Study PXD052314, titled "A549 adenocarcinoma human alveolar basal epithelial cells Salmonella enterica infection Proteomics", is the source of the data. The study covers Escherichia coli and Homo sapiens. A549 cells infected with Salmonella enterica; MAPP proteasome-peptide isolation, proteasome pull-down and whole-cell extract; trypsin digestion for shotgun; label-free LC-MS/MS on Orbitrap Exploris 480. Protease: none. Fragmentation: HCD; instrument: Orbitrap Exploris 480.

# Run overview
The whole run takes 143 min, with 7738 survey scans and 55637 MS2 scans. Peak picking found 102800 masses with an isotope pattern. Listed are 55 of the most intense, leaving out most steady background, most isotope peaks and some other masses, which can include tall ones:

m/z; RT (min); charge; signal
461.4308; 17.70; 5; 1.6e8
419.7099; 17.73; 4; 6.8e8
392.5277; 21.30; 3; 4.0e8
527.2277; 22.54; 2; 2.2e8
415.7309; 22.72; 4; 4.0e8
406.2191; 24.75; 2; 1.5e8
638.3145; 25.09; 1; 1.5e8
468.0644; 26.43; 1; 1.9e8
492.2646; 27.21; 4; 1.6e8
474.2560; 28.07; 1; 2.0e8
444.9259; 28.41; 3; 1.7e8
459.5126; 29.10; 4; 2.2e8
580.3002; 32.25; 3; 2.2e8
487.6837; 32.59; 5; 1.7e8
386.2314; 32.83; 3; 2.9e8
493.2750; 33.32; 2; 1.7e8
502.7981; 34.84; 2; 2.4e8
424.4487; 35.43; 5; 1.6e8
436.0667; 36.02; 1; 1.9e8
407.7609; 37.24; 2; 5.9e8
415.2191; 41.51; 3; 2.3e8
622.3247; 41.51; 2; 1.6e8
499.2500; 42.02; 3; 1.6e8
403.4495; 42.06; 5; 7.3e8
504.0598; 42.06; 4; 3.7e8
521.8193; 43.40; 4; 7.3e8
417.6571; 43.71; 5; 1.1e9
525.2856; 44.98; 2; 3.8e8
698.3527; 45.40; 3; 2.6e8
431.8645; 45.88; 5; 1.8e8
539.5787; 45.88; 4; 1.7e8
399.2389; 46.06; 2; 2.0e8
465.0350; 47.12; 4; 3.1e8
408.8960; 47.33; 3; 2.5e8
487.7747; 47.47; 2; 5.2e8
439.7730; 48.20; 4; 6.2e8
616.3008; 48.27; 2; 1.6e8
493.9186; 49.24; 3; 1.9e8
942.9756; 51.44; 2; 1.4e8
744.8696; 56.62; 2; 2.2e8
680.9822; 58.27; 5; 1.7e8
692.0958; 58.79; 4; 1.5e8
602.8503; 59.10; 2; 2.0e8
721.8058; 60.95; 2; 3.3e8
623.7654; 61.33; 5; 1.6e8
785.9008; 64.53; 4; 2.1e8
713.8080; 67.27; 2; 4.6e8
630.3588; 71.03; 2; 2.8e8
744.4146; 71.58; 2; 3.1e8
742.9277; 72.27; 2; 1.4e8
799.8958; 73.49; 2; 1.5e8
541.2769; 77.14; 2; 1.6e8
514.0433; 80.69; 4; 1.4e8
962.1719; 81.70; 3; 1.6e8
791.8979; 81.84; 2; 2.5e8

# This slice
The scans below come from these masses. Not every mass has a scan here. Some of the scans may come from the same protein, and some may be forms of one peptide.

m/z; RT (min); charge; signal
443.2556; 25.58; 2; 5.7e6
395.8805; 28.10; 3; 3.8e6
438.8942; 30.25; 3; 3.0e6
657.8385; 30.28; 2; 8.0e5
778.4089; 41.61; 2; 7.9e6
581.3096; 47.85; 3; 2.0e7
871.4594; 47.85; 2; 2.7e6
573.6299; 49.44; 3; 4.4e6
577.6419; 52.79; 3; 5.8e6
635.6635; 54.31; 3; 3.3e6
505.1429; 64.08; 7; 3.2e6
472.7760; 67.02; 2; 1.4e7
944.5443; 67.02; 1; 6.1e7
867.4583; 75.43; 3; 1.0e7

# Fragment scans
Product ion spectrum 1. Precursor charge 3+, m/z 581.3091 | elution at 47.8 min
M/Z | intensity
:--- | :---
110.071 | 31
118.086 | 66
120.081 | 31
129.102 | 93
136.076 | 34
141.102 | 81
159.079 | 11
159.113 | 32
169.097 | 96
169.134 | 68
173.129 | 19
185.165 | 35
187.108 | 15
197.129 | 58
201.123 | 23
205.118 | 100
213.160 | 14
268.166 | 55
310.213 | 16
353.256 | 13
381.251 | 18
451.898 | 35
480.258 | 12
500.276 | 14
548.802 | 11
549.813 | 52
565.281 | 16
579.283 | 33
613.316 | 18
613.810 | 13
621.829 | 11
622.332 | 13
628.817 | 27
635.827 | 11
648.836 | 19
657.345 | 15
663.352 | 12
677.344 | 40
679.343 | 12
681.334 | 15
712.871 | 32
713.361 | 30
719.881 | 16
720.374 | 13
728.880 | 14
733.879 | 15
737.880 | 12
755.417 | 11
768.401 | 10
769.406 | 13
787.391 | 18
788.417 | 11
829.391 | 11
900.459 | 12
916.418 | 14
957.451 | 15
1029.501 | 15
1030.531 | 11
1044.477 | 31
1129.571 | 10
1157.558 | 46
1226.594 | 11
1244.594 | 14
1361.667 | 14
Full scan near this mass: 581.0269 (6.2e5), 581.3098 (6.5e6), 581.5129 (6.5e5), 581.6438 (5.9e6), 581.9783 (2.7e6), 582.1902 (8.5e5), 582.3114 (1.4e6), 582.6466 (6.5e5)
Proposed peptides:
* APVISAEKAYHEQLSV 0.90
Protein: Tubulin alpha-1B chain (TUBA1B, P68363) (or a close relative)
Fragment annotation:
205.118,y2
169.097,b2
141.102,a2
118.086,y1
268.166,b3
136.076,Imm-Y
712.871,b13 2+
110.071,Imm-H
628.817,y11-H2O 2+
648.836,b12 2+
381.251,b4
310.213,internal-PVI
187.108,y2-H2O
681.334,y12 2+
1361.667,y12
728.880,y13-H2O 2+
769.406,b14 2+
353.256,a4
737.880,y13 2+

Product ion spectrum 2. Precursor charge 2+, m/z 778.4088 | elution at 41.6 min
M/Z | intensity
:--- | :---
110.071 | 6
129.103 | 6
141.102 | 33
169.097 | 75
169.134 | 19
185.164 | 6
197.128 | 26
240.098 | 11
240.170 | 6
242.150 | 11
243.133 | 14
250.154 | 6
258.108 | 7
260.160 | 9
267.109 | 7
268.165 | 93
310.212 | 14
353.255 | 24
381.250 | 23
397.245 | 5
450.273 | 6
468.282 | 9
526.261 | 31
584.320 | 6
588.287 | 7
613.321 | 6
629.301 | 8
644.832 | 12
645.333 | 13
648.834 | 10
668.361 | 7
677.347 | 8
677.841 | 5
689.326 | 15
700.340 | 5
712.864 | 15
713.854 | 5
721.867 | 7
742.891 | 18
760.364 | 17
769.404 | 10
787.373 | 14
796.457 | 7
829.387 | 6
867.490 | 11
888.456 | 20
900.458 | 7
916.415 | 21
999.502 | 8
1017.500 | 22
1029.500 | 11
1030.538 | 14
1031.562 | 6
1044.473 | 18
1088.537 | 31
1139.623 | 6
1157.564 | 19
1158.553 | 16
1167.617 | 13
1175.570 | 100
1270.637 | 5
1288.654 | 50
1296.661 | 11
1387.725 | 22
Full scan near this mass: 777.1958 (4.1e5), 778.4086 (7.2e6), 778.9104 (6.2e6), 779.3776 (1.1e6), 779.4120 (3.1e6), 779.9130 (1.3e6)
Relative to scan 1, the neutral mass is about 186.10 Da lighter. Shared peaks include that scan's b2, b3, b4, b12 2+ and b13 2+. Shifted by that mass, divided by the ion's charge: scan 1's y12 to 1175.570 (y10 here), y12 2+ to 588.287 (y10 2+ here), y13 2+ to 644.832 (y11 2+ here).
Proposed peptides:
* APVISAEKAYHEQL 0.99
Protein: Tubulin alpha-1B chain (TUBA1B, P68363) (or a close relative)
Fragment annotation:
1175.570,y10
268.165,b3
169.097,b2
1288.654,y11
141.102,a2
1088.537,y9
526.261,y4
197.128,internal-PV
353.255,a4
381.250,b4
1017.500,y8
1387.725,y12
888.456,y7
169.134,internal-PV-CO
1157.564,y10-H2O
742.891,y13 2+
760.364,y6
1158.553,y10-NH3
689.326,y5
712.864,b13 2+
310.212,internal-PVI
243.133,y2-NH3
1167.617,b11
645.333,y11 2+ isotope
644.832,y11 2+
1296.661,b12
867.490,b9
240.098,internal-EQ-H2O
242.150,y2-H2O
769.404,p-H2O 2+
648.834,b12 2+
468.282,b5
260.160,y2
588.287,y10 2+
267.109,internal-HE
668.361,b7
258.108,internal-EQ
796.457,b8
250.154,b3-H2O
240.170,a3
450.273,b5-H2O
110.071,Imm-H
1139.623,a11
1270.637,y11-H2O
397.245,internal-PVIS

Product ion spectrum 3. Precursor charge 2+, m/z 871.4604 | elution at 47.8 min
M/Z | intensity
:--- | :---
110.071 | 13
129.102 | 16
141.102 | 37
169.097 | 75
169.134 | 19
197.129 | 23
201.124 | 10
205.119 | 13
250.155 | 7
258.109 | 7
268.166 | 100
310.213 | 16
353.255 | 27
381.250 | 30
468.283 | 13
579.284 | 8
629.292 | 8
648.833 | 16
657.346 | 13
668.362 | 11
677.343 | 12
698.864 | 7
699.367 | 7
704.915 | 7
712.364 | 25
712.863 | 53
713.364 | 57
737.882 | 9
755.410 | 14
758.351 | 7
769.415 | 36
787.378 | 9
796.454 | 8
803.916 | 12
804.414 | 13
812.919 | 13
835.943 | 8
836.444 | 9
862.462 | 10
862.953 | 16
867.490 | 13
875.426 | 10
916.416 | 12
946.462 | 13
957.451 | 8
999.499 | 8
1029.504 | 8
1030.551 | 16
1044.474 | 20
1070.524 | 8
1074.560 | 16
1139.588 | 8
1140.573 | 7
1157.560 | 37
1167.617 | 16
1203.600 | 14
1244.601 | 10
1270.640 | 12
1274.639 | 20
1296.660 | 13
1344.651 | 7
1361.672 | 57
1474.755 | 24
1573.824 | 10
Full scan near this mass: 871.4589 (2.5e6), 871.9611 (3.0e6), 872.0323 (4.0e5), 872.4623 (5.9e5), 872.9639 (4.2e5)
Same neutral mass as scan 1, in a different charge state and at about the same time. The peaks in common include scan 1's b2, b3, b4, b12 2+, b13 2+, y2, y12 and y13 2+.
Proposed peptides:
* APVISAEKAYHEQLSV 0.99
Protein: Tubulin alpha-1B chain (TUBA1B, P68363) (or a close relative)
Fragment annotation:
268.166,b3
169.097,b2
1361.672,y12
713.364,b13 2+ isotope
712.863,b13 2+
141.102,a2
381.250,b4
353.255,a4
712.364,y6
1474.755,y13
197.129,internal-PV
1274.639,y11
169.134,internal-PV-CO
862.953,p-NH3 2+
1074.560,y9
1030.551,b10
648.833,b12 2+
1167.617,b11
310.213,internal-PVI
1203.600,y10
867.490,b9
110.071,Imm-H
468.283,b5
205.119,y2
1296.660,b12
946.462,y8
812.919,b15 2+
804.414,b15-NH3 2+
803.916,b15-H2O 2+
668.362,b7
201.124,internal-IS
875.426,y7
1573.824,y14
862.462,p-H2O 2+
836.444,y15 2+ isotope
737.882,y13 2+
796.454,b8
835.943,y15 2+
1344.651,y12-NH3
250.155,b3-H2O
258.109,internal-EQ

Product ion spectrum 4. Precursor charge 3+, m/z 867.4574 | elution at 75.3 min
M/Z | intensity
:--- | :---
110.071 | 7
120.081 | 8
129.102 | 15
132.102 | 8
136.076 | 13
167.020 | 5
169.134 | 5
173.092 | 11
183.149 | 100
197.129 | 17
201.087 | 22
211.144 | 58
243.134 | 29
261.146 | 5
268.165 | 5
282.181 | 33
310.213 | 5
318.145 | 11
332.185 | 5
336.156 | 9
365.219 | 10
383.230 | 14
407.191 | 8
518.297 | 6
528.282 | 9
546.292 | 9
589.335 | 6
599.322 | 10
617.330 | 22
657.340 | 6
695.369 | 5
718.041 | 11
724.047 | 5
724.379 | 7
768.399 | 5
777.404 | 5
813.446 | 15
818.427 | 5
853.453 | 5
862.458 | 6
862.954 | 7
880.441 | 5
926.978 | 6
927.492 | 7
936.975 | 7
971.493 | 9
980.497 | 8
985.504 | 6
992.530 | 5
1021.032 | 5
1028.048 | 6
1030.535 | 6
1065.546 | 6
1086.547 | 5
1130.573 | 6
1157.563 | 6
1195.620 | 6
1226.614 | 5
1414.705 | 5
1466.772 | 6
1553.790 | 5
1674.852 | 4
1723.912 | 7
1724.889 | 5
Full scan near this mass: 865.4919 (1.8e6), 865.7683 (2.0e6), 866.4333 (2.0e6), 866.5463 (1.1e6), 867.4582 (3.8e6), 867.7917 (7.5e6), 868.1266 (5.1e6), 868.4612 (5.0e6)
Proposed peptides:
* PLATYAPVISAEKAYHEQLSVAEI 0.90
Protein: Tubulin alpha-1B chain (TUBA1B, P68363) (or a close relative)
Fragment annotation:
183.149,a2
211.144,b2
282.181,b3
243.134,y2-H2O
201.087,internal-AE
617.330,b6
197.129,internal-PV
813.446,b8
383.230,b4
136.076,Imm-Y
318.145,internal-ATY-H2O
173.092,internal-AT
599.322,b6-H2O
365.219,b4-H2O
528.282,b5-H2O
336.156,internal-ATY
546.292,b5
407.191,internal-ATYA
132.102,y1
110.071,Imm-H
589.335,a6
985.504,b18 2+
518.297,a5
1195.620,y22 2+
1028.048,y19 2+
169.134,internal-PV-CO
992.530,y18 2+
332.185,y3
268.165,internal-APV
261.146,y2
1226.614,b23-NH3 2+
310.213,internal-PVI
1674.852,y15

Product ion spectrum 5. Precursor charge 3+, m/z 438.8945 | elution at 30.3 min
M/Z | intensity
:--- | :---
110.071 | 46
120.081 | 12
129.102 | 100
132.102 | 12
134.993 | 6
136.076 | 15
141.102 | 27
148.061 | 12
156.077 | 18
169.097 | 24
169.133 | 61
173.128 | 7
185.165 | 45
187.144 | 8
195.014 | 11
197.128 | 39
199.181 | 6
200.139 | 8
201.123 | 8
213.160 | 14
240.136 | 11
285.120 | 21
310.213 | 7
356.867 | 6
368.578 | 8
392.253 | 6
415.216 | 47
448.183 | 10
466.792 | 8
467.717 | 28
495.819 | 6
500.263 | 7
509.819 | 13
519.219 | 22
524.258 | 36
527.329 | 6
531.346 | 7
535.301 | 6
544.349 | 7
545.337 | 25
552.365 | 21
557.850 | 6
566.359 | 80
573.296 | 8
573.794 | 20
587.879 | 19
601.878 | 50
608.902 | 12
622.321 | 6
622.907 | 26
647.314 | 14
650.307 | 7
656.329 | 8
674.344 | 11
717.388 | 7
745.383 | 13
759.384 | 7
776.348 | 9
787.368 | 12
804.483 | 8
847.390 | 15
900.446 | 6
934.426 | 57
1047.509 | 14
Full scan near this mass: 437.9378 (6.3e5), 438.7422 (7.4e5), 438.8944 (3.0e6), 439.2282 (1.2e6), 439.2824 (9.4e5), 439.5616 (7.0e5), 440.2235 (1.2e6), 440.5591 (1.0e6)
Relative to scan 2, the neutral mass is about 241.14 Da lighter. The peaks in common include that scan's b2. Shifted by that mass: scan 2's y4 to 285.120 (y2 here), y5 to 448.183 (y3 here), y6 to 519.219 (y4 here), y7 to 647.314 (y5 here), y9 to 847.390 (y7 here).
Proposed peptides:
* APVISAEKAYHE 0.99
Protein: Tubulin alpha-1B chain (TUBA1B, P68363) (or a close relative)
Fragment annotation:
934.426,y8
415.216,y11 3+
110.071,Imm-H
524.258,y9 2+
467.717,y8 2+
141.102,a2
169.097,b2
519.219,y4
285.120,y2
573.794,y10 2+
847.390,y7
136.076,Imm-Y
647.314,y5
1047.509,y9
148.061,y1
448.183,y3
500.263,internal-KAYH
310.213,internal-PVI
622.321,y11 2+

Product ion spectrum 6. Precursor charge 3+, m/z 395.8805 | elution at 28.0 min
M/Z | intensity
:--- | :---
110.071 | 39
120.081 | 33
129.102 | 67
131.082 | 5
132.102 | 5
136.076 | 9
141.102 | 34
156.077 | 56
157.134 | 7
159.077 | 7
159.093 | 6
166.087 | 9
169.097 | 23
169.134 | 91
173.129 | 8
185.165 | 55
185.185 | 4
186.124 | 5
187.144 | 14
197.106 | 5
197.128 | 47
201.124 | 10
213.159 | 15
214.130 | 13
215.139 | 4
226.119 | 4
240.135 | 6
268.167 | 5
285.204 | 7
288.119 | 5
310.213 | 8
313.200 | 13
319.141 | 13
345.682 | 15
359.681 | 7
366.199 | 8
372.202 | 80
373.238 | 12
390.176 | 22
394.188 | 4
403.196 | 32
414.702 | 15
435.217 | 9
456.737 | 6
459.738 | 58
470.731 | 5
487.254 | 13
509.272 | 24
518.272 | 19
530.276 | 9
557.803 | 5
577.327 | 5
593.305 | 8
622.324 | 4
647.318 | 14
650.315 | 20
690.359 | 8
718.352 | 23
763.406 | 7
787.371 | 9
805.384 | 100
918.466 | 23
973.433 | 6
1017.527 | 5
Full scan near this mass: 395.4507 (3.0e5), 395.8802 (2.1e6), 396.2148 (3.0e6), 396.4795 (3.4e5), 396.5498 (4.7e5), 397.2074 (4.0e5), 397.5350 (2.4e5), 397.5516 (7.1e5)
Compared with scan 5, this peptide measures about 129.04 Da lighter. Recurring here: that scan's b2. Moved by the same mass: that scan's y2 to 156.077 (y1 here), y3 to 319.141 (y2 here), y4 to 390.176 (y3 here), y5 to 518.272 (y4 here), y7 to 718.352 (y6 here).
Proposed peptides:
* APVISAEKAYH 0.99
Protein: Tubulin alpha-1B chain (TUBA1B, P68363) (or a close relative)
Fragment annotation:
805.384,y7
169.134,internal-PV-CO
372.202,y10 3+
459.738,y8 2+
156.077,y1
185.165,internal-VI-CO
197.128,internal-PV
110.071,Imm-H
141.102,a2
403.196,y7 2+
509.272,y9 2+
918.466,y8
169.097,b2
718.352,y6
390.176,y3
518.272,y4
213.159,internal-VI
647.318,y5
319.141,y2
201.124,internal-IS
136.076,Imm-Y
787.371,y7-H2O
173.129,internal-IS-CO
310.213,internal-PVI
359.681,y6 2+
159.077,internal-SA
557.803,y10 2+
131.082,internal-SA-CO
288.119,internal-SAE
1017.527,y9
268.167,b3
394.188,y7-H2O 2+

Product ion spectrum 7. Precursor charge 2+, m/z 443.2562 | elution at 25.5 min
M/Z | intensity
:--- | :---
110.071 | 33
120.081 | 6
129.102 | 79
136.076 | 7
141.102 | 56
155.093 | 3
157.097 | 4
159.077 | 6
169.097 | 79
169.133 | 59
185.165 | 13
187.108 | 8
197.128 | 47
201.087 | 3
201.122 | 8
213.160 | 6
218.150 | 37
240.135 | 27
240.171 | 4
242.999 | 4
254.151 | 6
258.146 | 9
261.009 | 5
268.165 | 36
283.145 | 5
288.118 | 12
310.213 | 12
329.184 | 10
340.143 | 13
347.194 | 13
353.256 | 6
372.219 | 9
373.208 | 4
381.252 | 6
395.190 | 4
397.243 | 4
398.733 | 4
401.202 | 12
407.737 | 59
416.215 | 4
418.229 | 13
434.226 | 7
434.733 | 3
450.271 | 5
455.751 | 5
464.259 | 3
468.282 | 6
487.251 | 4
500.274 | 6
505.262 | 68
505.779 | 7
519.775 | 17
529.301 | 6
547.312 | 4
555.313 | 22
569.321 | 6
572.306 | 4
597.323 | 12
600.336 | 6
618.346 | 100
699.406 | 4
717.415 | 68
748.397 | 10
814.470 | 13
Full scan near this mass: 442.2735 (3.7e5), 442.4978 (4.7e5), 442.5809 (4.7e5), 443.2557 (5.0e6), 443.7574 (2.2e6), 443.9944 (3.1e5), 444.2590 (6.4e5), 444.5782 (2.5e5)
Compared with scan 6, the neutral mass is about 300.12 Da lighter. Shared peaks include that scan's b2 and b3. Shifted by that mass: scan 6's y4 to 218.150 (y2 here), y5 to 347.194 (y3 here), y6 to 418.229 (y4 here), y7 to 505.262 (y5 here), y8 to 618.346 (y6 here).
Proposed peptides:
* APVISAEKA 0.99
Protein: Tubulin alpha-1B chain (TUBA1B, P68363) (or a close relative)
Fragment annotation:
618.346,y6
169.097,b2
717.415,y7
505.262,y5
169.133,internal-PV-CO
407.737,y8 2+
141.102,a2
197.128,internal-PV
218.150,y2
268.165,b3
240.135,internal-EK-H2O
185.165,internal-VI-CO
347.194,y3
418.229,y4
814.470,y8
310.213,internal-PVI
401.202,y4-NH3
288.118,internal-SAE
597.323,internal-PVISAE
329.184,y3-H2O
258.146,internal-EK
201.122,y2-NH3
213.160,internal-VI
381.252,b4
159.077,internal-SA
600.336,y6-H2O
353.256,a4
468.282,b5
450.271,b5-H2O
487.251,y5-H2O
240.171,a3
397.243,internal-PVIS
398.733,b8 2+
416.215,internal-SAEK
699.406,y7-H2O
201.087,internal-AE

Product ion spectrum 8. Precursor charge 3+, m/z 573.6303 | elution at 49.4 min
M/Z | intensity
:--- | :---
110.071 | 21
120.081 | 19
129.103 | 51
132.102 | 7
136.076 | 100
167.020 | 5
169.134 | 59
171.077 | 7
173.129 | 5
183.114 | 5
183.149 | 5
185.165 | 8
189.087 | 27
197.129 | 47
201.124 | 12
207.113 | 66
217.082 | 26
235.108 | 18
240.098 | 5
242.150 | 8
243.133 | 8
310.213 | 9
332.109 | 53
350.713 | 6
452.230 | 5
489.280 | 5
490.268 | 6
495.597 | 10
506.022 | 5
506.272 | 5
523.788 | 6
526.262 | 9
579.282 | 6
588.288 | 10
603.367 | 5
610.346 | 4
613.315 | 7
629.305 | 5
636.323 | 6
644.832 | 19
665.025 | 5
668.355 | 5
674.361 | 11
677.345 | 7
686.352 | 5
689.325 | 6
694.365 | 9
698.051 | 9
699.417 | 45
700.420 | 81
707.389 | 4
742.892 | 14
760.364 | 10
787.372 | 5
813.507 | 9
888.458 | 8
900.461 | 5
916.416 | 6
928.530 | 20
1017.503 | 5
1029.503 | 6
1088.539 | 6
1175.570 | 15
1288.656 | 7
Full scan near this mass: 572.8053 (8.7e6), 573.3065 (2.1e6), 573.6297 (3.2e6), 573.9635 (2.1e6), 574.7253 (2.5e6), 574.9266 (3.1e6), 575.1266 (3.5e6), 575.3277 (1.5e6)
Relative to scan 2, this peptide measures about 163.07 Da heavier. Shared peaks include scan 2's y7, y8, y9, y10, y10 2+, y11, y11 2+ and y13 2+.
Proposed peptides:
* YAPVISAEKAYHEQL 0.99
Protein: Tubulin alpha-1B chain (TUBA1B, P68363) (or a close relative)
Fragment annotation:
136.076,Imm-Y
207.113,a2
110.071,Imm-H
644.832,y11 2+
235.108,b2
1175.570,y10
742.892,y13 2+
495.597,y13 3+
588.288,y10 2+
760.364,y6
694.365,y12 2+
310.213,internal-PVI
526.262,y4
242.150,y2-H2O
243.133,y2-NH3
888.458,y7
1288.656,y11
132.102,y1
579.282,y10-H2O 2+
689.325,y5
636.323,y11-NH3 2+
1088.539,y9
1017.503,y8

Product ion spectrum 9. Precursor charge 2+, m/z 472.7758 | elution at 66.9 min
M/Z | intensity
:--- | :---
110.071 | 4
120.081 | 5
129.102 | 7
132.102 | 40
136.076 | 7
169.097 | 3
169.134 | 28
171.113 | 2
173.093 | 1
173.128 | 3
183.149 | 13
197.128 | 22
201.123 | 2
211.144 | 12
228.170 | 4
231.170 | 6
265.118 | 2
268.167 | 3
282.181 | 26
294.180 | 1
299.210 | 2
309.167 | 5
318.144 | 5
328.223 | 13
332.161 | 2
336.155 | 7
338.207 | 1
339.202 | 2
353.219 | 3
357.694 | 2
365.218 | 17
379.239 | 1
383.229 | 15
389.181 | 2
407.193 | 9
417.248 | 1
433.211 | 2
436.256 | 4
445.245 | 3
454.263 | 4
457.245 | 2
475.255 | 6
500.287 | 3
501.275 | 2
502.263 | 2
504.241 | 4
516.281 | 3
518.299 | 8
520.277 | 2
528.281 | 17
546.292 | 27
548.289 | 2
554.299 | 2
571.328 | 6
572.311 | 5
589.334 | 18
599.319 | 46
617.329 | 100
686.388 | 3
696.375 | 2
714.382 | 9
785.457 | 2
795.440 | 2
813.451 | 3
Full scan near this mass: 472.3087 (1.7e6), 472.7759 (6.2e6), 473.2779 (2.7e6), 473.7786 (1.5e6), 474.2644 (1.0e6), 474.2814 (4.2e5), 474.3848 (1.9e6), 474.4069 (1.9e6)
Compared with scan 4, the neutral mass is about 1655.81 Da lighter. Recurring here: scan 4's b2, b3, b4, b5, b6, b8 and y1.
Proposed peptides:
* PLATYAPVI 0.99
Protein: Tubulin alpha-1B chain (TUBA1B, P68363) (or a close relative)
Fragment annotation:
617.329,b6
599.319,b6-H2O
132.102,y1
169.134,internal-PV-CO
546.292,b5
282.181,b3
197.128,internal-PV
589.334,a6
528.281,b5-H2O
365.218,b4-H2O
383.229,b4
328.223,y3
183.149,a2
211.144,b2
407.193,internal-ATYA
714.382,b7
518.299,a5
136.076,Imm-Y
336.155,internal-ATY
231.170,y2
318.144,internal-ATY-H2O
813.451,b8
169.097,internal-AP
268.167,internal-APV
686.388,a7
696.375,b7-H2O
332.161,internal-YAP
795.440,b8-H2O
265.118,internal-TY
433.211,internal-TYAP
785.457,a8
173.093,internal-AT

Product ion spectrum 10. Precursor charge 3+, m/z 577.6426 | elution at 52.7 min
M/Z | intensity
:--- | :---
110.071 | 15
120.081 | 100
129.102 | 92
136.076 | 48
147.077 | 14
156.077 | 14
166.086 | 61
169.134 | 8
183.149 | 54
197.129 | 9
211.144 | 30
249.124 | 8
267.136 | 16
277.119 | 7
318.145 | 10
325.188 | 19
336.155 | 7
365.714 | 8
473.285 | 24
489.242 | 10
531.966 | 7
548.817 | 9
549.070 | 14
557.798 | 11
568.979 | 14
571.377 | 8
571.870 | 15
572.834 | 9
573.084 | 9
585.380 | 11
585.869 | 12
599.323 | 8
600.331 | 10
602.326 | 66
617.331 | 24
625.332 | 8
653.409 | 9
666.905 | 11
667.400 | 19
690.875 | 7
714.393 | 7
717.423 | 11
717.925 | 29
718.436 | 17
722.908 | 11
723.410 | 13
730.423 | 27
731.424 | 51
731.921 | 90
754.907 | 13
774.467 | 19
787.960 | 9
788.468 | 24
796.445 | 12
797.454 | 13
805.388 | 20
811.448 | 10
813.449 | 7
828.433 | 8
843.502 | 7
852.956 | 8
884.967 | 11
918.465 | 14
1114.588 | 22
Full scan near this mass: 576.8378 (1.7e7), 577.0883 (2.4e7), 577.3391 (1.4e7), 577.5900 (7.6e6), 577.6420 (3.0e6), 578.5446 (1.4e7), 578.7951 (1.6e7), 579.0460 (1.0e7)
Compared with scan 6, this peptide measures about 545.29 Da heavier. The peaks in common include scan 6's y1, y7, y8 and y10 2+. Shifted by that mass: that scan's b3 to 813.449 (b8 here).
Proposed peptides:
* PLATYAPVISAEKAYH 0.90
Protein: Tubulin alpha-1B chain (TUBA1B, P68363) (or a close relative)
Fragment annotation:
183.149,a2
136.076,Imm-Y
211.144,b2
617.331,b6
1114.588,y10
805.388,y7
110.071,Imm-H
918.465,y8
156.077,y1
557.798,y10 2+
318.145,internal-ATY-H2O
599.323,b6-H2O
813.449,b8
336.155,internal-ATY

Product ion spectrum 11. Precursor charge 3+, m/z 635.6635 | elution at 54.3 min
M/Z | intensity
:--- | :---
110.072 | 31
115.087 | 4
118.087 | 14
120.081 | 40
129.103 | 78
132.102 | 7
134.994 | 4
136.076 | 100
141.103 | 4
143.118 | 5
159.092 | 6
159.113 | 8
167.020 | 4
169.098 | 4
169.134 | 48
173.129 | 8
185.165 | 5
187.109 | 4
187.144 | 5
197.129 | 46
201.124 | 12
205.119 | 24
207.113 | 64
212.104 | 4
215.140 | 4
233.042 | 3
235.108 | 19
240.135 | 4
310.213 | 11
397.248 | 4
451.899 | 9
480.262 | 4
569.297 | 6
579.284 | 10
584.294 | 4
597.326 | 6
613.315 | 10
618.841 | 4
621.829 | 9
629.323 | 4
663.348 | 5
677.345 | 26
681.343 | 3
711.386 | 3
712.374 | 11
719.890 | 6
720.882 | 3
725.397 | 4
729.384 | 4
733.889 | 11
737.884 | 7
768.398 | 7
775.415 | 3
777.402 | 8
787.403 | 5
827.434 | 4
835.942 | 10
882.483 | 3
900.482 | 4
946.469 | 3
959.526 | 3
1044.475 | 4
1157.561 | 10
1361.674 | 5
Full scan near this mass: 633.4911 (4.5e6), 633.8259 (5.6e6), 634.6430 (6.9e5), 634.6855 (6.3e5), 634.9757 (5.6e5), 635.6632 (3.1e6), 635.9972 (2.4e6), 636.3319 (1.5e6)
Relative to scan 3, this peptide measures about 163.06 Da heavier. Shared peaks include scan 3's y2, y6, y8, y12, y13 2+ and y15 2+. Shifted by that mass: scan 3's b8 to 959.526 (b9 here).
Proposed peptides:
* YAPVISAEKAYHEQLSV 0.99
Protein: Tubulin alpha-1B chain (TUBA1B, P68363) (or a close relative)
Fragment annotation:
136.076,Imm-Y
207.113,a2
110.072,Imm-H
205.119,y2
235.108,b2
118.087,y1
712.374,y6
310.213,internal-PVI
835.942,y15 2+
737.884,y13 2+
597.326,internal-PVISAE
1361.674,y12
787.403,y14 2+
187.109,y2-H2O
480.262,b9 2+
827.434,y15-NH3 2+
397.248,internal-PVIS
946.469,y8
681.343,y12 2+
959.526,b9

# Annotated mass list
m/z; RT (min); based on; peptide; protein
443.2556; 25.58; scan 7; APVISAEKA; TUBA1B (or a close relative)
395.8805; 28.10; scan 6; APVISAEKAYH; TUBA1B (or a close relative)
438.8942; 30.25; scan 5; APVISAEKAYHE; TUBA1B (or a close relative)
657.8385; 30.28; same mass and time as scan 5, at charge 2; APVISAEKAYHE; TUBA1B (or a close relative)
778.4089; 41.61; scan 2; APVISAEKAYHEQL; TUBA1B (or a close relative)
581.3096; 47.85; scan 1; APVISAEKAYHEQLSV; TUBA1B (or a close relative)
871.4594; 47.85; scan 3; APVISAEKAYHEQLSV; TUBA1B (or a close relative)
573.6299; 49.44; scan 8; YAPVISAEKAYHEQL; TUBA1B (or a close relative)
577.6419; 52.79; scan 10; PLATYAPVISAEKAYH; TUBA1B (or a close relative)
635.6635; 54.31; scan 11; YAPVISAEKAYHEQLSV; TUBA1B (or a close relative)
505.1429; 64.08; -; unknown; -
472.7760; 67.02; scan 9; PLATYAPVI; TUBA1B (or a close relative)
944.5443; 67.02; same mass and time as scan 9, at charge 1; PLATYAPVI; TUBA1B (or a close relative)
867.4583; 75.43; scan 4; PLATYAPVISAEKAYHEQLSVAEI; TUBA1B (or a close relative)

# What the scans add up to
- Scans 1, 2, 3, 4, 5, 6, 7, 8, 9, 10 and 11: 10 peptides of Tubulin alpha-1B chain (TUBA1B, P68363). These scans cover residues 268-291 of its 451 residues. Each could also come from a close relative.